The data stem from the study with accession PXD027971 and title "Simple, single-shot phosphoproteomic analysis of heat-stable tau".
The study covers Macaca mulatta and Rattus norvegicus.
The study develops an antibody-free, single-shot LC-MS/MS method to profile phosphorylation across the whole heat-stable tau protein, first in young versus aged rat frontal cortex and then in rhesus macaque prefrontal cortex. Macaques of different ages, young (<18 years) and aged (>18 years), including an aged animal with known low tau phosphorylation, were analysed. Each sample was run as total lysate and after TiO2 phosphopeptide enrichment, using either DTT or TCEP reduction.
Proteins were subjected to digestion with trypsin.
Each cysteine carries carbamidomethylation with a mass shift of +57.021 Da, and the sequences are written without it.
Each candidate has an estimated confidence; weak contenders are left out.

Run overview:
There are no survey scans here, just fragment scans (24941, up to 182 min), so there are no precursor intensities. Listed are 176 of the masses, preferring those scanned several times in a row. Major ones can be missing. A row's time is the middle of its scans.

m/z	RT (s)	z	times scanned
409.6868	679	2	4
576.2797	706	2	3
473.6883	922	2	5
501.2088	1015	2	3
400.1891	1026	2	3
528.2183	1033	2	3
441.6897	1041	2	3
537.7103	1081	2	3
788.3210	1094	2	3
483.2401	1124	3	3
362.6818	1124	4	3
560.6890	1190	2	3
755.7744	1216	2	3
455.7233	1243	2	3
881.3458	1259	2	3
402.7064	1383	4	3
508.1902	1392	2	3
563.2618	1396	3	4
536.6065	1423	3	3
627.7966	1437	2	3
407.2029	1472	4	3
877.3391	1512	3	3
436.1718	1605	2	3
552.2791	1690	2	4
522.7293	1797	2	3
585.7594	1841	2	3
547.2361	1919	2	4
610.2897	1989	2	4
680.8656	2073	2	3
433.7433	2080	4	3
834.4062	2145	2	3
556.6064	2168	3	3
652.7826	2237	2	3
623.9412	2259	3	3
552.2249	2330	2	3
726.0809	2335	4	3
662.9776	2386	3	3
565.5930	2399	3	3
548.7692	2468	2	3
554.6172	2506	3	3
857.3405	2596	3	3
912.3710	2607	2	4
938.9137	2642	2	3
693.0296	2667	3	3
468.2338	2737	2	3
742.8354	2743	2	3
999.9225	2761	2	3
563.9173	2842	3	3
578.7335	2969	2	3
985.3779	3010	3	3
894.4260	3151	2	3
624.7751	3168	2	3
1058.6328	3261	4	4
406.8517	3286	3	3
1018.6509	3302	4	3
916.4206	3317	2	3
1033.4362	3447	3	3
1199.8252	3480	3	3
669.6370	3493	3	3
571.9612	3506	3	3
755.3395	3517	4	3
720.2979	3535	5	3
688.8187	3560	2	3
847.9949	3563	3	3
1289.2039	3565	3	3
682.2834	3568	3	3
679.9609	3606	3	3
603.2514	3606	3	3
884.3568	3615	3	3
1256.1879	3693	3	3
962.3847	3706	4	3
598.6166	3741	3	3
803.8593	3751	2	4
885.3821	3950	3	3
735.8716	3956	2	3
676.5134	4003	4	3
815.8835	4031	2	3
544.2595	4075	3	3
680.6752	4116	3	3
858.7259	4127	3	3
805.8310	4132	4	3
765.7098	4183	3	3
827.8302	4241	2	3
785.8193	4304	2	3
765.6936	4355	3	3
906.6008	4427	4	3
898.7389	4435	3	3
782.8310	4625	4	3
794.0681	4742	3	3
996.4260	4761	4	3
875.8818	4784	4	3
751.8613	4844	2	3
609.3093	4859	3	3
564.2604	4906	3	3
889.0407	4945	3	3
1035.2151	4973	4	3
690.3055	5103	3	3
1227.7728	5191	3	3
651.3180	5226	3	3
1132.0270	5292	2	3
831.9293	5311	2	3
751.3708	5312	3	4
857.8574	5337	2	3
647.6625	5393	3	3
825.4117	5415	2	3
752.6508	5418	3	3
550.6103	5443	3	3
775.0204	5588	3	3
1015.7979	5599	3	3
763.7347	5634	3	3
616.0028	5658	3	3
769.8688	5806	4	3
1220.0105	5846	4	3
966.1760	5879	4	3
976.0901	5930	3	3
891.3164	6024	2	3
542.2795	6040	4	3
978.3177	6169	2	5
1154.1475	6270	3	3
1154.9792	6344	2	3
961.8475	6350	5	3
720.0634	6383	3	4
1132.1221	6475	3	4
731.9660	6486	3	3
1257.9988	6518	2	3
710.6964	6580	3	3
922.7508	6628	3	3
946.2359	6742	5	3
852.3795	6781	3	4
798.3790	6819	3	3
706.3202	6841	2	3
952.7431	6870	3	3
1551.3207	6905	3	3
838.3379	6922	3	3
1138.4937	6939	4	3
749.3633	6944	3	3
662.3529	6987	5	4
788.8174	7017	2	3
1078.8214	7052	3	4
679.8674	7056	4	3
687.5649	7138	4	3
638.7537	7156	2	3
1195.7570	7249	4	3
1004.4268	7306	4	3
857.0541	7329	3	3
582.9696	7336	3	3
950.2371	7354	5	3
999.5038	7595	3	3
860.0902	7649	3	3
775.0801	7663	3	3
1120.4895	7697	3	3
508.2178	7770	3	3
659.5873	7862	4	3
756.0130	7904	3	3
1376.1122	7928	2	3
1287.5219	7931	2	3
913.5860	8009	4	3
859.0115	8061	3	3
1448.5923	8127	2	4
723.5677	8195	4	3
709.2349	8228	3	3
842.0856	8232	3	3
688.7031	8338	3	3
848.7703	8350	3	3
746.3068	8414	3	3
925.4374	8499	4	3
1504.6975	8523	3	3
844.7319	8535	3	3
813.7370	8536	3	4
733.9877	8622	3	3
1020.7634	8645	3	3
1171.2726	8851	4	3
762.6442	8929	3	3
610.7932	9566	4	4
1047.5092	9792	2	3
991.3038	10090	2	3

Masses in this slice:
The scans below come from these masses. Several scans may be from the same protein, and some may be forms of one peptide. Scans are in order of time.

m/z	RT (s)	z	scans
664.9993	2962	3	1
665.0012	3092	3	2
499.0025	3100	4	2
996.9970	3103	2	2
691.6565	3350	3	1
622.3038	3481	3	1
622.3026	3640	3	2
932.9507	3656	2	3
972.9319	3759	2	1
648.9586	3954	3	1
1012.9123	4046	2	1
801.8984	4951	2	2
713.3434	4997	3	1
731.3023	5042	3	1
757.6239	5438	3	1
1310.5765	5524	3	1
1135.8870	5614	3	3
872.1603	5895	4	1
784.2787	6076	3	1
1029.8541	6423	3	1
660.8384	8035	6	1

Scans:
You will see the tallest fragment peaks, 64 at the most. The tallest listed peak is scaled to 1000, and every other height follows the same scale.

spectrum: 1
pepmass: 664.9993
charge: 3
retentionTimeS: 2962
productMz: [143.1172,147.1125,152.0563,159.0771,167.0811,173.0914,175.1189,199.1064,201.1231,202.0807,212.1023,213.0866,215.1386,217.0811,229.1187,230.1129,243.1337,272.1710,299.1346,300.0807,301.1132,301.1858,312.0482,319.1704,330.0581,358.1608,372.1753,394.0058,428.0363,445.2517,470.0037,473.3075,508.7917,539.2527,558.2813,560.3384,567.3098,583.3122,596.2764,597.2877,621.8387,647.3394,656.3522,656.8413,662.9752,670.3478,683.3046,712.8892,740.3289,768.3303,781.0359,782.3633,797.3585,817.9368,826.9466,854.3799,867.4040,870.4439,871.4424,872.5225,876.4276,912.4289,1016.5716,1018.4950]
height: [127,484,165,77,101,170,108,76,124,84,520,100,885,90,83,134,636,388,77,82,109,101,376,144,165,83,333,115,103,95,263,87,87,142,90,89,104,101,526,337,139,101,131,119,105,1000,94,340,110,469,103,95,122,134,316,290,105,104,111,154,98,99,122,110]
Putative IDs:
#1 IEEVLS(ph)PEGSPSKSPTKK | high
Protein: Class II aldolase/adducin N-terminal domain-containing protein (EGK_20056, A0A8J8XTH3)
Annotation:
- 147.11: y1+
- 215.14: a2+
- 243.13: b2+
- 358.16: int EEV
- 372.18: b3+
- 473.31: y4+
- 508.79: y10++
- 560.34: y5+
- 621.84: y12++
- 656.35: y13-H3PO4++
- 712.89: y14-H3PO4++
- 826.95: y16-H3PO4++
- 872.52: y8+
- 1016.57: y10+

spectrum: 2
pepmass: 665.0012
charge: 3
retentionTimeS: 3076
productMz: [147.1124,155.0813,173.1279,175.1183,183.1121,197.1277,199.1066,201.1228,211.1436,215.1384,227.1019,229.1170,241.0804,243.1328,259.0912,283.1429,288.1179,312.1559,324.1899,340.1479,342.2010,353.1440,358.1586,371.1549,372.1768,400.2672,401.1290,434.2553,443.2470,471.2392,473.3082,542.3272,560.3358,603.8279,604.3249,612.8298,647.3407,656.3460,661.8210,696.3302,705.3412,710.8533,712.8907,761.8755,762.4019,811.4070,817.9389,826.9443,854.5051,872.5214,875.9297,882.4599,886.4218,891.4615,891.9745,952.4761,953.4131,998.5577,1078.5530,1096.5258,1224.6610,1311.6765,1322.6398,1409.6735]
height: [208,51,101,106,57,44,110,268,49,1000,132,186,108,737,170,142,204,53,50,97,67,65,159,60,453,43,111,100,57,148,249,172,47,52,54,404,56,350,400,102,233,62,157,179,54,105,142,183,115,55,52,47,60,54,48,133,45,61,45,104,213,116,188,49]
The same precursor as scan 1, but 2 min later. A modification may sit on another residue here, which would move the fragments between the two sites. Recurring here: scan 1's b2+, b3+, y1+ and y4+.
Putative IDs:
#1 IEEVLSPEGSPSKS(ph)PTKK | low
#2 IEEVLSPEGS(ph)PSKSPTKK | very low
#3 IEEVLSPEGSPS(ph)KSPTKK | very low
Positional isomers that this scan does not fully resolve.
Protein: Class II aldolase/adducin N-terminal domain-containing protein (EGK_20056, A0A8J8XTH3)
Annotation (best match):
- 147.11: y1+
- 173.13: int LS-CO
- 183.11: int LS-H2O
- 199.11: int PT
- 201.12: int LS
- 215.14: a2+
- 227.10: int PE
- 229.12: int EV
- 241.08: int EE-H2O
- 243.13: b2+
- 259.09: int EE
- 324.19: int EVL-H2O
- 340.15: int EEV-H2O
- 342.20: int EVL
- 358.16: int EEV
- 371.15: int SPEG
- 372.18: b3+
- 443.25: a4+
- 471.24: b4+
- 473.31: y4+
- 542.33: y5-H3PO4+
- 612.83: y12-H3PO4++
- 656.35: y13-H3PO4++
- 661.82: y12++
- 696.33: y13-H2O++
- 705.34: y13++
- 712.89: y14-H3PO4++
- 761.88: y14++
- 811.41: y15++
- 826.94: y16-H3PO4++
- 854.51: y8-H3PO4+
- 875.93: y16++
- 891.46: y17-H3PO4++
- 952.48: y8+
- 998.56: y10-H3PO4+
- 1096.53: y10+
- 1224.66: y12-H3PO4+
- 1311.68: y13-H3PO4+
- 1322.64: y12+
- 1409.67: y13+

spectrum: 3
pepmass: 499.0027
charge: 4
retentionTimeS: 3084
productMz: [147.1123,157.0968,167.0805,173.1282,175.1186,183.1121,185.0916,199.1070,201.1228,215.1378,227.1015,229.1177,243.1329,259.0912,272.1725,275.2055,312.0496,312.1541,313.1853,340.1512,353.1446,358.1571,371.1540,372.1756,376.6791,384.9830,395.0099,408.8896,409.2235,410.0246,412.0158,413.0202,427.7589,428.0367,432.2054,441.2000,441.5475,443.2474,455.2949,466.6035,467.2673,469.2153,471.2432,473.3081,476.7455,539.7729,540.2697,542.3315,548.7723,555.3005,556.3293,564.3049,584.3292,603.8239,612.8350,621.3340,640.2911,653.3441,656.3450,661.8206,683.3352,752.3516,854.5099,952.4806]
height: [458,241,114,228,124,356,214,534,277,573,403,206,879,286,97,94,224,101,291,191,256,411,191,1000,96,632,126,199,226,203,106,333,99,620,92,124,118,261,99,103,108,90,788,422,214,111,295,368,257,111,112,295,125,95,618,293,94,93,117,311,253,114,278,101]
Same neutral mass as scan 1, at another charge, but 2 min later. A modification may sit on another residue here, which would move the fragments between the two sites. Shared peaks include scan 1's b2+, b3+, y1+ and y4+.
Putative IDs:
#1 IEEVLSPEGSPSKS(ph)PTKK | fairly high
Protein: Class II aldolase/adducin N-terminal domain-containing protein (EGK_20056, A0A8J8XTH3)
Annotation:
- 147.11: y1+
- 157.10: int SP-CO
- 167.08: int SP-H2O
- 173.13: int LS-CO
- 183.11: int LS-H2O
- 185.09: int SP
- 199.11: int PT
- 201.12: int LS
- 215.14: a2+
- 227.10: int PE
- 229.12: int EV
- 243.13: b2+
- 259.09: int EE
- 275.21: y2+
- 313.19: int PSK
- 340.15: int EEV-H2O
- 358.16: int EEV
- 371.15: int SPEG
- 372.18: b3+
- 427.76: y8-H3PO4++
- 441.55: y12+++
- 443.25: a4+
- 455.29: y4-H2O+
- 471.24: b4+
- 473.31: y4+
- 476.75: y8++
- 539.77: y10-H2O++
- 542.33: y5-H3PO4+
- 548.77: y10++
- 556.33: a5+
- 564.30: y11-H3PO4++
- 584.33: b5+
- 612.84: y12-H3PO4++
- 653.34: b6-H2O+
- 656.35: y13-H3PO4++
- 661.82: y12++
- 854.51: y8-H3PO4+
- 952.48: y8+

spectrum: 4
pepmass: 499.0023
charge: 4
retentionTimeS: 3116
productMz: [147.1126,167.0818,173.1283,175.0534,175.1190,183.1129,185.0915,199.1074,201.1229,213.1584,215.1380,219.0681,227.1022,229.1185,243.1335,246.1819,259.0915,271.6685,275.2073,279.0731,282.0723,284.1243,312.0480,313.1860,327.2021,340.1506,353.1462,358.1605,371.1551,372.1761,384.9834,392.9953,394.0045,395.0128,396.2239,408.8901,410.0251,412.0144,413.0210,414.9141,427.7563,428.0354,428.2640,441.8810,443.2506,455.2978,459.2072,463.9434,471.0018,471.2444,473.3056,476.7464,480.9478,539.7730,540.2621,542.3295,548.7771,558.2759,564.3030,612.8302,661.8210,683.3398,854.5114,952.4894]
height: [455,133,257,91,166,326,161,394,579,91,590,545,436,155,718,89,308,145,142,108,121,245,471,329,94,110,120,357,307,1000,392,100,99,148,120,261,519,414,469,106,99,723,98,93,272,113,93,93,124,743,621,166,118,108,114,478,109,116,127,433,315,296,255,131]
The same precursor as scan 3. Recurring here: that scan's b4+, y1+, y2+, y4+, y8+, y8++, y10++ and y12++.
Putative IDs:
#1 IEEVLSPEGSPSKS(ph)PTKK | high
Protein: Class II aldolase/adducin N-terminal domain-containing protein (EGK_20056, A0A8J8XTH3)
Annotation:
- 147.11: y1+
- 215.14: a2+
- 243.13: b2+
- 271.67: y5-H3PO4++
- 275.21: y2+
- 284.12: int PEG
- 313.19: int PSK
- 327.20: int PTK
- 340.15: int EEV-H2O
- 358.16: int EEV
- 371.16: int SPEG
- 372.18: b3+
- 427.76: y8-H3PO4++
- 443.25: a4+
- 455.30: y4-H2O+
- 471.24: b4+
- 473.31: y4+
- 476.75: y8++
- 539.77: y10-H2O++
- 540.26: y10-NH3++
- 542.33: y5-H3PO4+
- 548.78: y10++
- 564.30: y11-H3PO4++
- 612.83: y12-H3PO4++
- 661.82: y12++
- 854.51: y8-H3PO4+
- 952.49: y8+

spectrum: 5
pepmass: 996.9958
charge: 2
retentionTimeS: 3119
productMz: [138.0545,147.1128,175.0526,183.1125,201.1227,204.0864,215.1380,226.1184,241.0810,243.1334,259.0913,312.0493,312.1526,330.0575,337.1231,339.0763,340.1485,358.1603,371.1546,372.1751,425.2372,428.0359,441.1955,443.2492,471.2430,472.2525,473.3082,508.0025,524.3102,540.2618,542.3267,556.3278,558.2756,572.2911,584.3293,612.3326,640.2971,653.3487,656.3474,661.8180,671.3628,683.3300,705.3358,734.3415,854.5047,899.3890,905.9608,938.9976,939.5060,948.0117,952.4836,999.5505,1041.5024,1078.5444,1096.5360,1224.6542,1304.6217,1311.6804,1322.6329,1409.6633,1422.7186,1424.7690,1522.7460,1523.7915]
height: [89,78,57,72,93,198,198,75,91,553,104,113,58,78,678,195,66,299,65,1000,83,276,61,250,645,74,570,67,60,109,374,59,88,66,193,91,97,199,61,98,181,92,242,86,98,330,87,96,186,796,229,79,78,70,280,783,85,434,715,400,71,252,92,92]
The same neutral mass as scan 1, at another charge, but 3 min later. A modification may sit on another residue here, which would move the fragments between the two sites. The peaks in common include scan 1's b2+, b3+, y1+ and y4+.
Putative IDs:
#1 IEEVLSPEGSPSKS(ph)PTKK | high
Protein: Class II aldolase/adducin N-terminal domain-containing protein (EGK_20056, A0A8J8XTH3)
Annotation:
- 147.11: y1+
- 183.11: int LS-H2O
- 201.12: int LS
- 215.14: a2+
- 241.08: int EE-H2O
- 243.13: b2+
- 259.09: int EE
- 340.15: int EEV-H2O
- 358.16: int EEV
- 371.15: int SPEG
- 372.18: b3+
- 443.25: a4+
- 471.24: b4+
- 473.31: y4+
- 540.26: y10-NH3++
- 542.33: y5-H3PO4+
- 584.33: b5+
- 653.35: b6-H2O+
- 656.35: y13-H3PO4++
- 661.82: y12++
- 671.36: b6+
- 705.34: y13++
- 854.50: y8-H3PO4+
- 948.01: precursor-H3PO4++
- 952.48: y8+
- 1041.50: b10+
- 1096.54: y10+
- 1224.65: y12-H3PO4+
- 1304.62: y12-H2O+
- 1311.68: y13-H3PO4+
- 1322.63: y12+
- 1409.66: y13+
- 1422.72: b14-H3PO4+
- 1424.77: y14-H3PO4+
- 1522.75: y14+

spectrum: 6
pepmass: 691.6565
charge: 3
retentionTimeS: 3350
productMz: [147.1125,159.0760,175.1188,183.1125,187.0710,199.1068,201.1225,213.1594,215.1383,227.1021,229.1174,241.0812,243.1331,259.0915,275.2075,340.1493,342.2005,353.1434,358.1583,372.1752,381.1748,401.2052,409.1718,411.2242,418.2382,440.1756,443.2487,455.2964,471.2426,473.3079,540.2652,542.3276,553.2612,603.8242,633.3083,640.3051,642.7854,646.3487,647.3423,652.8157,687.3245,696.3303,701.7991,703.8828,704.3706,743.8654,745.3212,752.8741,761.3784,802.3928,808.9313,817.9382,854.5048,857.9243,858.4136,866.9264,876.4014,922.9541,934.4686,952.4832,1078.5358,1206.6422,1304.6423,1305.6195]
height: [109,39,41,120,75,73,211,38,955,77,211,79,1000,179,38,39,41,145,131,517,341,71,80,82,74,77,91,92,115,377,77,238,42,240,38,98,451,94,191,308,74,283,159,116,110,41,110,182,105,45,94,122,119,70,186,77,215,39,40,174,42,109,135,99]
Compared with scan 3, the neutral mass is about 79.97 Da heavier. Shared peaks include scan 3's b2+, b3+, b4+, y1+, y2+, y4+ and y8+. Moved by the same mass, divided by the ion's charge: that scan's y12++ to 701.80.
Putative IDs:
#1 IEEVLSPEGS(ph)PSKS(ph)PTKK | high
Protein: Class II aldolase/adducin N-terminal domain-containing protein (EGK_20056, A0A8J8XTH3)
Annotation:
- 147.11: y1+
- 159.08: int EG-CO
- 183.11: int LS-H2O
- 187.07: int EG
- 199.11: int PT
- 201.12: int LS
- 213.16: int VL
- 215.14: a2+
- 227.10: int PE
- 229.12: int EV
- 241.08: int EE-H2O
- 243.13: b2+
- 259.09: int EE
- 275.21: y2+
- 340.15: int EEV-H2O
- 342.20: int EVL
- 358.16: int EEV
- 372.18: b3+
- 443.25: a4+
- 455.30: y4-H2O+
- 471.24: b4+
- 473.31: y4+
- 542.33: y5-H3PO4+
- 640.31: y5+
- 652.82: y12-H3PO4++
- 696.33: y13-H3PO4++
- 701.80: y12++
- 745.32: y13++
- 752.87: y14-H3PO4++
- 854.50: y8-H3PO4+
- 866.93: y16-H3PO4++
- 934.47: y8-H2O+
- 952.48: y8+
- 1078.54: y10-H3PO4+

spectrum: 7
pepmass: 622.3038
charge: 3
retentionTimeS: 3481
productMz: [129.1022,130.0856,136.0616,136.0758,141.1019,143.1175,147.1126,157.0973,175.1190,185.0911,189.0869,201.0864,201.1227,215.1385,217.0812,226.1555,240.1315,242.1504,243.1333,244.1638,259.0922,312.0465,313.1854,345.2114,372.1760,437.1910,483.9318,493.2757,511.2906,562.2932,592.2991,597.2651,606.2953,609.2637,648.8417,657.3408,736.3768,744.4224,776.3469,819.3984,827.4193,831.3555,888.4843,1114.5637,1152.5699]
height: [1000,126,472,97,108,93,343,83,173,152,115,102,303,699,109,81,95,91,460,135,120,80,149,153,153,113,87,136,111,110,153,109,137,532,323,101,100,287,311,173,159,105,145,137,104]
Against scan 1, this peptide measures about 128.09 Da lighter. Recurring here: scan 1's b2+, b3+ and y1+. Moved by the same mass: scan 1's y4+ to 345.21 (y3+ here), y8+ to 744.42 (y7+ here), y10+ to 888.48 (y9+ here).
Putative IDs:
#1 IEEVLS(ph)PEGSPSKSPTK | high
Protein: Class II aldolase/adducin N-terminal domain-containing protein (EGK_20056, A0A8J8XTH3)
Annotation:
- 129.10: y1-H2O+
- 130.09: y1-NH3+
- 147.11: y1+
- 215.14: a2+
- 243.13: b2+
- 313.19: int PSK
- 345.21: y3+
- 372.18: b3+
- 592.30: y12-H3PO4++
- 648.84: y13-H3PO4++
- 744.42: y7+
- 827.42: y16-H3PO4++
- 888.48: y9+
- 1114.56: y11+

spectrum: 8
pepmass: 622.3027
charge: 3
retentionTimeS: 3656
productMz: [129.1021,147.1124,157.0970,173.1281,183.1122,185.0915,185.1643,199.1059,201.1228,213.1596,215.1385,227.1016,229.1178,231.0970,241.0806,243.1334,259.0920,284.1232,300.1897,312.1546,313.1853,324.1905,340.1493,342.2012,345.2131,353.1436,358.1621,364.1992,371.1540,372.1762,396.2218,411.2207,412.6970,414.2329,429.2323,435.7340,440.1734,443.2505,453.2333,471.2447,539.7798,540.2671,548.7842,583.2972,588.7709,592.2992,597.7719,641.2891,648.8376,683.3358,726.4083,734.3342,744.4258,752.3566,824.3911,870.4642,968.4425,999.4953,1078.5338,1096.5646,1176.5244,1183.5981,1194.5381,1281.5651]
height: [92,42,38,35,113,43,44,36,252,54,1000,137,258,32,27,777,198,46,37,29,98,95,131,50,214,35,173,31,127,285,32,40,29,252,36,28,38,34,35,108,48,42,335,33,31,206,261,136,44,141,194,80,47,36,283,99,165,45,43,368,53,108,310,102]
The same precursor as scan 7, but 3 min later. A modification may sit on another residue here, which would move the fragments between the two sites. Shared peaks include scan 7's b2+, b3+, y1+ and y3+.
Putative IDs:
#1 IEEVLSPEGSPSKS(ph)PTK | fairly high
Protein: Class II aldolase/adducin N-terminal domain-containing protein (EGK_20056, A0A8J8XTH3)
Annotation:
- 129.10: y1-H2O+
- 147.11: y1+
- 157.10: int SP-CO
- 173.13: int LS-CO
- 183.11: int LS-H2O
- 185.09: int SP
- 185.16: int VL-CO
- 199.11: int PT
- 201.12: int LS
- 213.16: int VL
- 215.14: a2+
- 227.10: int PE
- 229.12: int EV
- 231.10: int EE-CO
- 241.08: int EE-H2O
- 243.13: b2+
- 259.09: int EE
- 284.12: int PEG
- 300.19: int VLS
- 313.19: int PSK
- 324.19: int EVL-H2O
- 340.15: int EEV-H2O
- 342.20: int EVL
- 345.21: y3+
- 358.16: int EEV
- 371.15: int SPEG
- 372.18: b3+
- 412.70: y7++
- 414.23: y4-H3PO4+
- 429.23: int EVLS
- 435.73: y9-H3PO4++
- 443.25: a4+
- 453.23: b4-H2O+
- 471.24: b4+
- 548.78: y11-H3PO4++
- 588.77: y11-H2O++
- 592.30: y12-H3PO4++
- 597.77: y11++
- 641.29: y12++
- 648.84: y13-H3PO4++
- 726.41: y7-H3PO4+
- 824.39: y7+
- 870.46: y9-H3PO4+
- 968.44: y9+
- 1096.56: y11-H3PO4+
- 1176.52: y11-H2O+
- 1183.60: y12-H3PO4+
- 1194.54: y11+
- 1281.57: y12+

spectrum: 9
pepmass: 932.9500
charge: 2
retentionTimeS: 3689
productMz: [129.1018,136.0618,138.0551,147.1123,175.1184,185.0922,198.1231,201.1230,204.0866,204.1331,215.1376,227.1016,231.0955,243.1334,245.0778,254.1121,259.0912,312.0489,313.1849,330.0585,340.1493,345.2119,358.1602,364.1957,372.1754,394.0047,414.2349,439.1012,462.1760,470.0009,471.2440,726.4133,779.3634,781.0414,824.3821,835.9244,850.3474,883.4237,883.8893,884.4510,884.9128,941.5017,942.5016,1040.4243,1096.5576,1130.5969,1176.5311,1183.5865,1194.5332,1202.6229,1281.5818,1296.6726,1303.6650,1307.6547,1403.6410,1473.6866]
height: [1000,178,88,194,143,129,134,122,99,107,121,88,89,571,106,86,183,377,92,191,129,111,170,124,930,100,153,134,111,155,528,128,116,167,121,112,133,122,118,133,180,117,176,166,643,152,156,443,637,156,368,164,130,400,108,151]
Same neutral mass as scan 8, at another charge. The peaks in common include that scan's b2+, b3+, b4+, y1+, y3+, y7+ and y11+.
Putative IDs:
#1 IEEVLSPEGSPSKS(ph)PTK | fairly high
Protein: Class II aldolase/adducin N-terminal domain-containing protein (EGK_20056, A0A8J8XTH3)
Annotation:
- 129.10: y1-H2O+
- 147.11: y1+
- 185.09: int SP
- 201.12: int LS
- 215.14: a2+
- 227.10: int PE
- 231.10: int EE-CO
- 243.13: b2+
- 259.09: int EE
- 313.18: int PSK
- 340.15: int EEV-H2O
- 345.21: y3+
- 358.16: int EEV
- 372.18: b3+
- 414.23: y4-H3PO4+
- 471.24: b4+
- 726.41: y7-H3PO4+
- 824.38: y7+
- 1096.56: y11-H3PO4+
- 1176.53: y11-H2O+
- 1183.59: y12-H3PO4+
- 1194.53: y11+
- 1296.67: y13-H3PO4+

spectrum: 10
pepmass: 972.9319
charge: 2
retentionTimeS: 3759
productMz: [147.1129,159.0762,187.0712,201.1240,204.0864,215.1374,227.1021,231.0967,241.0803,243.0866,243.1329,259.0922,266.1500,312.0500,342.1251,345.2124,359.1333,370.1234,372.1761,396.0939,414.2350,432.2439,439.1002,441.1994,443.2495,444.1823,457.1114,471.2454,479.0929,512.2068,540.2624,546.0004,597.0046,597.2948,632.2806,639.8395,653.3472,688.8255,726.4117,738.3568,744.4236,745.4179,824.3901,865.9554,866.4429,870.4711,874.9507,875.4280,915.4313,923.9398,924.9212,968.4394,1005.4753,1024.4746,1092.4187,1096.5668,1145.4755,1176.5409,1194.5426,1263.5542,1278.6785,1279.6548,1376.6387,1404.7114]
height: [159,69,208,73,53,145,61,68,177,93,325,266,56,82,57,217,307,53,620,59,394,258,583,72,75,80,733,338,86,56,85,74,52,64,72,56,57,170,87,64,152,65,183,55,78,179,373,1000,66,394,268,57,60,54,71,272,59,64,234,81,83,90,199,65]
Against scan 7, the neutral mass is about 79.96 Da heavier. The peaks in common include scan 7's b2+, b3+, y1+ and y3+. Moved by the same mass: that scan's y7+ to 824.39, y9+ to 968.44, y11+ to 1194.54.
Putative IDs:
#1 IEEVLS(ph)PEGSPSKS(ph)PTK | low
#2 IEEVLS(ph)PEGS(ph)PSKSPTK | very low
#3 IEEVLS(ph)PEGSPS(ph)KSPTK | very low
Positional isomers that this scan does not fully resolve.
Protein: Class II aldolase/adducin N-terminal domain-containing protein (EGK_20056, A0A8J8XTH3)
Annotation (best match):
- 147.11: y1+
- 159.08: int EG-CO
- 187.07: int EG
- 215.14: a2+
- 227.10: int PE
- 231.10: int EE-CO
- 241.08: int EE-H2O
- 243.13: b2+
- 259.09: int EE
- 345.21: y3+
- 372.18: b3+
- 414.24: y4-H3PO4+
- 443.25: a4+
- 471.25: b4+
- 512.21: y4+
- 632.28: y12-H3PO4++
- 653.35: b6-H3PO4+
- 688.83: y13-H3PO4++
- 726.41: y7-H3PO4+
- 738.36: y14-H3PO4++
- 824.39: y7+
- 870.47: y9-H3PO4+
- 923.94: precursor-H3PO4++
- 968.44: y9+
- 1096.57: y11-H3PO4+
- 1176.54: y11-H2O+
- 1194.54: y11+
- 1263.55: y12-H3PO4+
- 1376.64: y13-H3PO4+

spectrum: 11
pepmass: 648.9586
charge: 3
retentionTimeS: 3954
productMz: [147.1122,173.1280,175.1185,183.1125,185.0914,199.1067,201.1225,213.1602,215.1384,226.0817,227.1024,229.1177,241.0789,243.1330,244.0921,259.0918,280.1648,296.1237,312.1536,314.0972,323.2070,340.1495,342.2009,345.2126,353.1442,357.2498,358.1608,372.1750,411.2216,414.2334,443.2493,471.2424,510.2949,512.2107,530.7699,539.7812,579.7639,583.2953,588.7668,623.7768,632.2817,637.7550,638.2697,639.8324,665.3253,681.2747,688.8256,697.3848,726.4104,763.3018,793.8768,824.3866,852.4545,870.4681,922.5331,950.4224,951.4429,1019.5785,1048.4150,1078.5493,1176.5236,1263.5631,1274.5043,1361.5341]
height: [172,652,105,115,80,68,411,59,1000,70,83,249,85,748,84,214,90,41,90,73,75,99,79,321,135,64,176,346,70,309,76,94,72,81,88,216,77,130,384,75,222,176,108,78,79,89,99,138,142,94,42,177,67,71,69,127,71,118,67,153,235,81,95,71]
Compared with scan 7, this peptide measures about 79.96 Da heavier. The peaks in common include scan 7's b2+, b3+, y1+ and y3+. Moved by the same mass: that scan's y7+ to 824.39.
Putative IDs:
#1 IEEVLSPEGS(ph)PSKS(ph)PTK | high
Protein: Class II aldolase/adducin N-terminal domain-containing protein (EGK_20056, A0A8J8XTH3)
Annotation:
- 147.11: y1+
- 173.13: int LS-CO
- 183.11: int LS-H2O
- 185.09: int SP
- 199.11: int PT
- 201.12: int LS
- 213.16: int VL
- 215.14: a2+
- 227.10: int PE
- 229.12: int EV
- 241.08: int EE-H2O
- 243.13: b2+
- 259.09: int EE
- 340.15: int EEV-H2O
- 342.20: int EVL
- 345.21: y3+
- 358.16: int EEV
- 372.18: b3+
- 414.23: y4-H3PO4+
- 443.25: a4+
- 471.24: b4+
- 512.21: y4+
- 588.77: y11-H3PO4++
- 632.28: y12-H3PO4++
- 637.76: y11++
- 681.27: y12++
- 688.83: y13-H3PO4++
- 726.41: y7-H3PO4+
- 824.39: y7+
- 950.42: y9-H3PO4+
- 1048.42: y9+
- 1176.52: y11-H3PO4+
- 1263.56: y12-H3PO4+
- 1274.50: y11+
- 1361.53: y12+

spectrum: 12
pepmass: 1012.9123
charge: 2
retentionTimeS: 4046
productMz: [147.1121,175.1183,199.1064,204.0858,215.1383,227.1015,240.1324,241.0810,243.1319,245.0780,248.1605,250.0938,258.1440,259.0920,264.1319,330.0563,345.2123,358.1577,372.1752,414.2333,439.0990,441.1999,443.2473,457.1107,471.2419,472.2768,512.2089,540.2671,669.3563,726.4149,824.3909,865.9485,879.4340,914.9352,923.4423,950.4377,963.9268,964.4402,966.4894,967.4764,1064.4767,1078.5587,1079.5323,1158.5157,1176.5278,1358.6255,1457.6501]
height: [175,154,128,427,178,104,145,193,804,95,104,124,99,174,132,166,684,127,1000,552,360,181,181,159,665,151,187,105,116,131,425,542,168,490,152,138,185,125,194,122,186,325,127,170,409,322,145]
Relative to scan 11, the neutral mass is about 79.96 Da heavier. Recurring here: that scan's b2+, b3+, b4+, y1+, y3+, y4+ and y7+.
Putative IDs:
#1 IEEVLS(ph)PEGS(ph)PSKS(ph)PTK | fairly high
Protein: Class II aldolase/adducin N-terminal domain-containing protein (EGK_20056, A0A8J8XTH3)
Annotation:
- 147.11: y1+
- 199.11: int PT
- 215.14: a2+
- 227.10: int PE
- 241.08: int EE-H2O
- 243.13: b2+
- 248.16: y2+
- 259.09: int EE
- 345.21: y3+
- 358.16: int EEV
- 372.18: b3+
- 414.23: y4-H3PO4+
- 443.25: a4+
- 471.24: b4+
- 512.21: y4+
- 726.41: y7-H3PO4+
- 824.39: y7+
- 879.43: b8-H3PO4+
- 950.44: y9-H3PO4+
- 963.93: precursor-H3PO4++
- 1176.53: y11-H3PO4+

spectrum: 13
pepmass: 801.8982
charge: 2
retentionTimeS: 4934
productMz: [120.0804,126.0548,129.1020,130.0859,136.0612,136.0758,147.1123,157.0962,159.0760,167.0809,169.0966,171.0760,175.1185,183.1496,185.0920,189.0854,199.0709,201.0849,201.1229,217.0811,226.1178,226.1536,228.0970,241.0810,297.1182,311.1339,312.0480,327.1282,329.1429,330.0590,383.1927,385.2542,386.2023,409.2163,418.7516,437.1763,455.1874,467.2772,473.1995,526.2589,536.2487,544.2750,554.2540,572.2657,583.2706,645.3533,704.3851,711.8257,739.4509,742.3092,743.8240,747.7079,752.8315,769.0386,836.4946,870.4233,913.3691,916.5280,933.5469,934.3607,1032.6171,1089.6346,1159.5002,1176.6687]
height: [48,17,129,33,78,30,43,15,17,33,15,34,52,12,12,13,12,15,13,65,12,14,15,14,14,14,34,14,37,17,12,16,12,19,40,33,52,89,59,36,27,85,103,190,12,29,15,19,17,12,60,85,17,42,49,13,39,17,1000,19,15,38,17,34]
Putative IDs:
#1 SAS(ph)TSGVPPPSVAPLR | medium
#2 SAST(ph)SGVPPPSVAPLR | very low
#3 S(ph)ASTSGVPPPSVAPLR | very low
Positional isomers that this scan does not fully resolve.
Protein: Neuronal tyrosine-phosphorylated phosphoinositide-3-kinase adaptor 2 (NYAP2, A0A1D5QY88)
Annotation (best match):
- 129.10: int GV-CO
- 157.10: int GV
- 159.08: b2+
- 167.08: int PS-H2O
- 169.10: int AP
- 171.08: int TS-H2O
- 175.12: y1+
- 185.09: int PS
- 189.09: int TS
- 228.10: b3-H3PO4+
- 329.14: b4-H3PO4+
- 385.25: y3+
- 418.75: y8++
- 467.28: y9++
- 473.20: b6-H3PO4+
- 572.27: b7-H3PO4+
- 836.49: y8+
- 916.53: y9-NH3+
- 933.55: y9+
- 1032.62: y10+
- 1089.63: y11+
- 1176.67: y12+

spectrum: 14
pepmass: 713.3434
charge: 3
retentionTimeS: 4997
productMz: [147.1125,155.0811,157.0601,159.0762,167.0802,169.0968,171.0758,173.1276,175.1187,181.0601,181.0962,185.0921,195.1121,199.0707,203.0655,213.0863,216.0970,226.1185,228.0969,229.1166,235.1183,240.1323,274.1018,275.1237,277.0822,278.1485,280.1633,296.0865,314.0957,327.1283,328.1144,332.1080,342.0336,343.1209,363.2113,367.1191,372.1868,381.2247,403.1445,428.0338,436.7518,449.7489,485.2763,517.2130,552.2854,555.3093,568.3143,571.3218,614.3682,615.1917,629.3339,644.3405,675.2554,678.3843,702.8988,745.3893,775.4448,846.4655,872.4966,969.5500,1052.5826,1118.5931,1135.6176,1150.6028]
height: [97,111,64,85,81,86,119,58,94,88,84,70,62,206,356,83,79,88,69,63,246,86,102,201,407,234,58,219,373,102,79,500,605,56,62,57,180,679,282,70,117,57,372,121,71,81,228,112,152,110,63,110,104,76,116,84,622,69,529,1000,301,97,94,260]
Putative IDs:
#1 (ac)-SSDASQGVITT(ph)PPPPSIPHK | fairly high
#2 (ac)-SSDASQGVIT(ph)TPPPPSIPHK | very low
Positional isomers that this scan does not fully resolve.
Protein: Class II aldolase/adducin N-terminal domain-containing protein (EGK_20056, A0A8J8XTH3)
Annotation (best match):
- 147.11: y1+
- 159.08: int AS
- 167.08: int PS-H2O
- 185.09: int PS
- 195.11: int PP
- 199.07: b2-H2O+
- 203.07: int SD
- 216.10: int SQ
- 235.12: int PH
- 274.10: int SDA
- 314.10: b3-H2O+
- 332.11: b3+
- 363.21: y3-H2O+
- 372.19: int SQGV
- 381.22: y3+
- 403.14: b4+
- 436.75: y8++
- 485.28: y9++
- 675.26: b7+
- 775.44: y7+
- 872.50: y8+
- 969.55: y9+
- 1052.58: y10-H3PO4+

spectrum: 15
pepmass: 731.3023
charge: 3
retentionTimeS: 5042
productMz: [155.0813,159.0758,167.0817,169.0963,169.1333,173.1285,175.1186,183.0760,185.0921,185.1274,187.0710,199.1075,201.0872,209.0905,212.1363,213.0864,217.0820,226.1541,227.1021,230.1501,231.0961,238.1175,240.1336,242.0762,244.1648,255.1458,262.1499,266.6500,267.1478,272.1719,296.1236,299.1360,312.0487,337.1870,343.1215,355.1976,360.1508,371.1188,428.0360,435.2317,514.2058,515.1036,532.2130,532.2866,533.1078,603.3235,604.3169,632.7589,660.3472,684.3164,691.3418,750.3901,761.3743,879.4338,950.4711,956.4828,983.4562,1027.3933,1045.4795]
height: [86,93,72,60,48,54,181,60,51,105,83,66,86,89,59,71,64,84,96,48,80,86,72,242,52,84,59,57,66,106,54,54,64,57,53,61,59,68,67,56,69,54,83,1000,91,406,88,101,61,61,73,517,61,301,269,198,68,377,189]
Putative IDs:
#1 SDGESDS(ph)PEKEAEFAPYPR isolated at M+1 | low
#2 S(ph)DGESDSPEKEAEFAPYPR isolated at M+1 | low
#3 SDGES(ph)DSPEKEAEFAPYPR isolated at M+1 | very low
Positional isomers that this scan does not fully resolve.
Protein: Amyloid beta A4 protein-binding family A member 1 (APBA1, H9FTT1)
Annotation (best match):
- 159.08: int GE-CO
- 169.10: int AP
- 175.12: y1+
- 183.08: int EA-H2O
- 187.07: int GE
- 199.11: int PE-CO
- 201.09: int EA
- 209.09: int PE-H2O
- 217.08: int ES
- 227.10: int PE
- 242.08: b3-H2O+
- 255.15: y2-NH3+
- 266.65: y4++
- 272.17: y2+
- 337.19: int PEK-H2O
- 355.20: int PEK
- 371.12: b4-H2O+
- 435.23: y3+
- 532.29: y4+
- 603.32: y5+
- 684.32: int PEKEAE
- 750.39: y6+
- 879.43: y7+
- 950.47: y8+

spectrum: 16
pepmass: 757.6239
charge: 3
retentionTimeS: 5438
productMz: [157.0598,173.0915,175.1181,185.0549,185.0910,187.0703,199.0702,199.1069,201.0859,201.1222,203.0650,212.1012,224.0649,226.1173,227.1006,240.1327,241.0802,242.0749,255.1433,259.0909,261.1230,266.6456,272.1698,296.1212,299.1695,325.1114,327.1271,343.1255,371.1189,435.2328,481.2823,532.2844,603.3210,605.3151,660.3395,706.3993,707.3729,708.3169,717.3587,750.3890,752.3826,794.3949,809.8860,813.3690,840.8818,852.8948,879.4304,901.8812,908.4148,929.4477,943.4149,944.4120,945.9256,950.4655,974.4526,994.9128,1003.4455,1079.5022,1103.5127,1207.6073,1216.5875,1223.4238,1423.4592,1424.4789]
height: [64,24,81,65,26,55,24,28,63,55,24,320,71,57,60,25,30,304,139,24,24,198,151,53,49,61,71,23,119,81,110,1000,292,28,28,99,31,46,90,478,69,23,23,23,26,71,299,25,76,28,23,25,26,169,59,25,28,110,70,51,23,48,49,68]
Putative IDs:
#1 S(ph)DGESDS(ph)PEKEAEFAPYPR | medium
#2 S(ph)DGES(ph)DSPEKEAEFAPYPR | very low
Positional isomers that this scan does not fully resolve.
Protein: Amyloid beta A4 protein-binding family A member 1 (APBA1, H9FTT1)
Annotation (best match):
- 173.09: int EA-CO
- 175.12: y1+
- 185.05: b2-H3PO4+
- 187.07: int GE
- 199.11: int PE-CO
- 201.09: int EA
- 203.07: int SD
- 227.10: int PE
- 242.07: b3-H3PO4+
- 255.14: y2-NH3+
- 261.12: int PY
- 266.65: y4++
- 272.17: y2+
- 371.12: b4-H3PO4+
- 435.23: y3+
- 532.28: y4+
- 603.32: y5+
- 717.36: y12++
- 750.39: y6+
- 852.89: y15-H3PO4++
- 879.43: y7+
- 901.88: y15++
- 945.93: y17-H3PO4++
- 950.47: y8+
- 994.91: y17++
- 1003.45: y18-H3PO4++
- 1079.50: y9+
- 1207.61: y10+

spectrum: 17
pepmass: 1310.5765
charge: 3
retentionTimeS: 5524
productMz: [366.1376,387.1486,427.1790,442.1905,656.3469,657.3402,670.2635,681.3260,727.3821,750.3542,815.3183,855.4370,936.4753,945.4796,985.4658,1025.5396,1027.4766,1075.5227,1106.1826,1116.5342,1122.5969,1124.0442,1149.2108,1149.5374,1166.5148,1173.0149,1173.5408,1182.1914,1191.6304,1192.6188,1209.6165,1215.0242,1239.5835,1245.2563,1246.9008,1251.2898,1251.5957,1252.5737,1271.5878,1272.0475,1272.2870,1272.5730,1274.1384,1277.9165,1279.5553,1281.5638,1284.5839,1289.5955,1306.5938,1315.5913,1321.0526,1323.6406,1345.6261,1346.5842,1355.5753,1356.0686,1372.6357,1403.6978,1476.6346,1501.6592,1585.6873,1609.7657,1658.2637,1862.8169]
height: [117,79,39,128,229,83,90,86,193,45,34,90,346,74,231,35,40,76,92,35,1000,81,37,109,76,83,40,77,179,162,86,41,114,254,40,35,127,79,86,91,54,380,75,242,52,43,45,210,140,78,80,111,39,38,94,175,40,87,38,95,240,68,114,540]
Putative IDs:
#1 AAEDMPEAEQDLERPPT(ph)PTGGRPDS(ph)PGLQAPAGQQR | fairly high
Protein: Amyloid beta A4 protein-binding family A member 1 (APBA1, H9FTT1)
Annotation:
- 387.15: b4+
- 427.18: int PEAE
- 656.35: y6+
- 670.26: int PEAEQD
- 727.38: y7+
- 815.32: b8+
- 855.44: y8+
- 936.48: y19-H3PO4++
- 985.47: y19++
- 1025.54: y10+
- 1075.52: y21-H3PO4++
- 1122.60: y11+
- 1124.04: y22-H3PO4++
- 1173.01: y22++
- 1191.63: y12-H3PO4+
- 1215.02: b22++
- 1271.59: y12-H2O+
- 1272.57: y12-NH3+
- 1277.92: precursor-H3PO4+++
- 1289.60: y12+
- 1306.59: y24-H2O++
- 1315.59: y24++
- 1321.05: b24++
- 1355.58: b25-H3PO4++
- 1356.07: b25-H3PO4++ isotope
- 1403.70: y14-H3PO4+
- 1501.66: y14+
- 1585.69: b14+
- 1658.26: y30++
- 1862.82: b17-H3PO4+

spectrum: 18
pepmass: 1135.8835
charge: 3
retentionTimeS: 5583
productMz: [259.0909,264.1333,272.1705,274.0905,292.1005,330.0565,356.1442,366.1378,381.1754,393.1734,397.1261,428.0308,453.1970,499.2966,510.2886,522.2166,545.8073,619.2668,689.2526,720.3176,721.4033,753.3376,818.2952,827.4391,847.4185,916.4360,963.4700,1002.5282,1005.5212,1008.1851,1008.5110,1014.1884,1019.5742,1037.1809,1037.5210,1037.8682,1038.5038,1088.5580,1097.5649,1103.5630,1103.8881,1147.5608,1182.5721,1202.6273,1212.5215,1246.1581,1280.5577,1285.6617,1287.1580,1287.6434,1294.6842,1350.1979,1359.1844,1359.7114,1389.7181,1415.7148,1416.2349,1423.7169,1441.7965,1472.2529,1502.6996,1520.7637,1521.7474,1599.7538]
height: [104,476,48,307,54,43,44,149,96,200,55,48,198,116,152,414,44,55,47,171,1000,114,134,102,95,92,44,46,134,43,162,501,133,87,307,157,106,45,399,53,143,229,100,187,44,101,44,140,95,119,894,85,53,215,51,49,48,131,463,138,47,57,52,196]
Putative IDs:
#1 TPSPPEEPSPLPS(ph)PTASPN(deam)HTLAPASPAPARPR | fairly high
Protein: Amphiphysin (AMPH, F7GZS4)
Annotation:
- 272.17: y2+
- 356.14: int PEE
- 453.20: int PPEE
- 510.29: y10++
- 545.81: y11++
- 720.32: b7-H2O+
- 721.40: y14++
- 827.44: y16++
- 1005.52: y20++
- 1019.57: y10+
- 1088.56: y22-H3PO4++
- 1285.66: y26-H3PO4++
- 1350.20: y27-H3PO4++
- 1441.80: y14+

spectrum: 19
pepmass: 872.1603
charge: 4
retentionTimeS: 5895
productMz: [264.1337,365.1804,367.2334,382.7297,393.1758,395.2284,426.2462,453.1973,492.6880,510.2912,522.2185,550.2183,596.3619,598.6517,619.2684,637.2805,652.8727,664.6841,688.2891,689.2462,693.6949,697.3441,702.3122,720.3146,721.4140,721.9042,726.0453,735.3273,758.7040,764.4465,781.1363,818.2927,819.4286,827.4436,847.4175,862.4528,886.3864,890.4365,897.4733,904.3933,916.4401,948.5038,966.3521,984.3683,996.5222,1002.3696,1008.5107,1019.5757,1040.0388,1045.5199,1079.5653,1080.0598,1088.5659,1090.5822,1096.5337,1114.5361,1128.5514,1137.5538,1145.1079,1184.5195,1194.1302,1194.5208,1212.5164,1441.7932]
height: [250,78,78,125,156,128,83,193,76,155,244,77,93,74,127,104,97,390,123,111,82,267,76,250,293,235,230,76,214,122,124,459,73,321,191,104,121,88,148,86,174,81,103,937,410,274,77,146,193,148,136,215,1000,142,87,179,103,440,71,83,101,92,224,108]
Compared with scan 18, the neutral mass is about 79.98 Da heavier. Recurring here: scan 18's y10+, y10++, y14+, y14++ and y16++.
Putative IDs:
#1 T(ph)PSPPEEPSPLPS(ph)PTASPN(deam)HTLAPASPAPARPR | fairly high
Protein: Amphiphysin (AMPH, F7GZS4)
Annotation:
- 365.18: b4-H3PO4+
- 382.73: y7++
- 395.23: int PSPL
- 426.25: y8++
- 453.20: int PPEE
- 510.29: y10++
- 596.36: y5+
- 637.28: int PSPPEE
- 652.87: y13++
- 689.25: b6+
- 720.31: b7-H3PO4+
- 721.41: y14++
- 758.70: y22+++
- 764.45: y7+
- 818.29: b7+
- 827.44: y16++
- 862.45: y17-NH3++
- 897.47: y18-H2O++
- 904.39: b9-H3PO4+
- 948.50: y19-NH3++
- 984.37: b9-H2O+
- 996.52: y20-H2O++
- 1002.37: b9+
- 1019.58: y10+
- 1040.04: y21-H3PO4++
- 1088.57: y22-H3PO4++
- 1114.54: b11-H3PO4+
- 1128.55: y22-H2O++
- 1137.55: y22++
- 1145.11: y23-H3PO4++
- 1184.52: a11+
- 1194.52: b11-H2O+
- 1212.52: b11+
- 1441.79: y14+

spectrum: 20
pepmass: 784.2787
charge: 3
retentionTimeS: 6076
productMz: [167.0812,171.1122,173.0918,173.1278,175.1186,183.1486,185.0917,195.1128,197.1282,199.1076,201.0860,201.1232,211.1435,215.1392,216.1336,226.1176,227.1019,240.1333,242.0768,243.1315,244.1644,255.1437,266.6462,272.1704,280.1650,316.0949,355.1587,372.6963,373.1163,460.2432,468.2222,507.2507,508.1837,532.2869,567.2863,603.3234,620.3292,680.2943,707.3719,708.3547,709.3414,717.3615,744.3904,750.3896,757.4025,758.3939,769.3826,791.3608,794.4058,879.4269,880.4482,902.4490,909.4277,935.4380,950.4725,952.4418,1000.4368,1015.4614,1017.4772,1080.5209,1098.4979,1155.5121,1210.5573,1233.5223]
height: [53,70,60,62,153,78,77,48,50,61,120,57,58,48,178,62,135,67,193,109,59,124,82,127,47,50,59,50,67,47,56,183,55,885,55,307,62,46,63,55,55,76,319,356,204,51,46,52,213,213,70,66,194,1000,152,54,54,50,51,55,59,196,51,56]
Putative IDs:
#1 S(ph)DGES(ph)DS(ph)PEKEAEFAPYPR | fairly high
Protein: Amyloid beta A4 protein-binding family A member 1 (APBA1, H9FTT1)
Annotation:
- 175.12: y1+
- 242.08: b3-H3PO4+
- 255.14: y2-NH3+
- 266.65: y4++
- 272.17: y2+
- 532.29: y4+
- 603.32: y5+
- 708.35: y12-H2O++
- 717.36: y12++
- 750.39: y6+
- 879.43: y7+
- 950.47: y8+

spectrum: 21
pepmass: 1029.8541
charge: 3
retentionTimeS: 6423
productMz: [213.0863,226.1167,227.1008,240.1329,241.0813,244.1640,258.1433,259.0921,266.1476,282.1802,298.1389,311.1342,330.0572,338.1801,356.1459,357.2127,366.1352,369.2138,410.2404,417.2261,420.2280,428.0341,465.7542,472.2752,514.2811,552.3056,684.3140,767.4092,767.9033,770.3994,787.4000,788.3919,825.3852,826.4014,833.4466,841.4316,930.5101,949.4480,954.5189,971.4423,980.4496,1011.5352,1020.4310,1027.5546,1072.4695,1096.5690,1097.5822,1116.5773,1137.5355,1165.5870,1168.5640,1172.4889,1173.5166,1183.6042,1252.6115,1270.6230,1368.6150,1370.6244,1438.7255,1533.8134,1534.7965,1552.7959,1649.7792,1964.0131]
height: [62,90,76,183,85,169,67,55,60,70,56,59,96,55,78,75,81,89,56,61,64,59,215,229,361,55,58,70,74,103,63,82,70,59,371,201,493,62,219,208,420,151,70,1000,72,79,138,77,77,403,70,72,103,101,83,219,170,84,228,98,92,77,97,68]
Putative IDs:
#1 LEKEQAAALGPASATPALSSS(ph)PPPPSTLYR | medium
#2 LEKEQAAALGPASATPALSS(ph)SPPPPSTLYR | very low
Positional isomers that this scan does not fully resolve.
Protein: Neuronal tyrosine-phosphorylated phosphoinositide-3-kinase adaptor 2 (NYAP2, A0A1D5QY88)
Annotation (best match):
- 226.12: int GPA
- 240.13: int EK-H2O
- 258.14: int EK
- 282.18: int PAL
- 338.18: y2+
- 369.21: int PALS
- 417.23: y7++
- 465.75: y8++
- 514.28: y9++
- 552.31: y4+
- 770.40: b7+
- 825.39: y15++
- 833.45: y7+
- 841.43: b8+
- 930.51: y8+
- 954.52: b9+
- 1011.54: b10+
- 1027.55: y9+
- 1096.57: y10-H3PO4+
- 1183.60: y11-H3PO4+
- 1270.62: y12-H3PO4+
- 1368.62: y12+
- 1438.73: b15+
- 1649.78: y15+

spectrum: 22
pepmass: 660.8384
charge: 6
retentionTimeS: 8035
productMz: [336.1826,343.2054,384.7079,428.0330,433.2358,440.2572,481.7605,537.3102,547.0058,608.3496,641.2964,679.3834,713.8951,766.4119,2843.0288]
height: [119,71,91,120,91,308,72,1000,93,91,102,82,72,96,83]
Putative IDs:
#1 GS(ph)PPRPPPPPPLLGTVSSPSSSPTHLWTGEVSAAPPPAR isolated at M+1 | medium
Protein: Family with sequence similarity 117 member B (FAM117B, F7H8Y5), if the peptide is right
Annotation:
- 336.18: b7-H3PO4++
- 343.21: y3+
- 384.71: b8-H3PO4++
- 433.24: b9-H3PO4++
- 440.26: y4+
- 481.76: b10-H3PO4++
- 537.31: y5+
- 608.35: y6+
- 679.38: y7+
- 766.41: y8+

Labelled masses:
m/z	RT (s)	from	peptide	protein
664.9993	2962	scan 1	IEEVLS(ph)PEGSPSKSPTKK	Class II aldolase/adducin N-terminal domain-containing protein (A0A8J8XTH3)
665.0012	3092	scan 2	IEEVLSPEGSPSKS(ph)PTKK (site uncertain)	Class II aldolase/adducin N-terminal domain-containing protein (A0A8J8XTH3)
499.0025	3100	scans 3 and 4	IEEVLSPEGSPSKS(ph)PTKK	Class II aldolase/adducin N-terminal domain-containing protein (A0A8J8XTH3)
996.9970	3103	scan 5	IEEVLSPEGSPSKS(ph)PTKK	Class II aldolase/adducin N-terminal domain-containing protein (A0A8J8XTH3)
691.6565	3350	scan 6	IEEVLSPEGS(ph)PSKS(ph)PTKK	Class II aldolase/adducin N-terminal domain-containing protein (A0A8J8XTH3)
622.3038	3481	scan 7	IEEVLS(ph)PEGSPSKSPTK	Class II aldolase/adducin N-terminal domain-containing protein (A0A8J8XTH3)
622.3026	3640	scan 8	IEEVLSPEGSPSKS(ph)PTK	Class II aldolase/adducin N-terminal domain-containing protein (A0A8J8XTH3)
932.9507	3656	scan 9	IEEVLSPEGSPSKS(ph)PTK	Class II aldolase/adducin N-terminal domain-containing protein (A0A8J8XTH3)
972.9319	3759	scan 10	IEEVLS(ph)PEGSPSKS(ph)PTK (site uncertain)	Class II aldolase/adducin N-terminal domain-containing protein (A0A8J8XTH3)
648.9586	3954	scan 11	IEEVLSPEGS(ph)PSKS(ph)PTK	Class II aldolase/adducin N-terminal domain-containing protein (A0A8J8XTH3)
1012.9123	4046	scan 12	IEEVLS(ph)PEGS(ph)PSKS(ph)PTK	Class II aldolase/adducin N-terminal domain-containing protein (A0A8J8XTH3)
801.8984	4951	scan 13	SAS(ph)TSGVPPPSVAPLR (site uncertain)	NYAP2
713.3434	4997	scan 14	(ac)-SSDASQGVITT(ph)PPPPSIPHK (site uncertain)	Class II aldolase/adducin N-terminal domain-containing protein (A0A8J8XTH3)
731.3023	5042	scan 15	SDGESDS(ph)PEKEAEFAPYPR isolated at M+1 (site uncertain)	APBA1
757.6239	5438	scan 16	S(ph)DGESDS(ph)PEKEAEFAPYPR (site uncertain)	APBA1
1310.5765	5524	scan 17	AAEDMPEAEQDLERPPT(ph)PTGGRPDS(ph)PGLQAPAGQQR	APBA1
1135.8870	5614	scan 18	TPSPPEEPSPLPS(ph)PTASPN(deam)HTLAPASPAPARPR	AMPH
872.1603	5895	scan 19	T(ph)PSPPEEPSPLPS(ph)PTASPN(deam)HTLAPASPAPARPR	AMPH
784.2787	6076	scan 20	S(ph)DGES(ph)DS(ph)PEKEAEFAPYPR	APBA1
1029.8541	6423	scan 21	LEKEQAAALGPASATPALSSS(ph)PPPPSTLYR (site uncertain)	NYAP2
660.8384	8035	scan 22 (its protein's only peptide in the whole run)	GS(ph)PPRPPPPPPLLGTVSSPSSSPTHLWTGEVSAAPPPAR isolated at M+1 (uncertain)	FAM117B, if the peptide is right (rests on one peptide)

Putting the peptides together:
- Scans 1, 2, 3, 4, 5, 6, 7, 8, 9, 10, 11, 12 and 14: 3 peptides of Class II aldolase/adducin N-terminal domain-containing protein (EGK_20056, A0A8J8XTH3). These scans cover residues 2-21 and 668-685 of its 706 residues.
- Scans 13 and 21: 2 peptides of Neuronal tyrosine-phosphorylated phosphoinositide-3-kinase adaptor 2 (NYAP2, A0A1D5QY88). These scans cover residues 393-422 and 620-635 of its 719 residues.
- Scans 15, 16, 17 and 20: 2 peptides of Amyloid beta A4 protein-binding family A member 1 (APBA1, H9FTT1). These scans cover residues 243-261 and 290-325 of its 838 residues.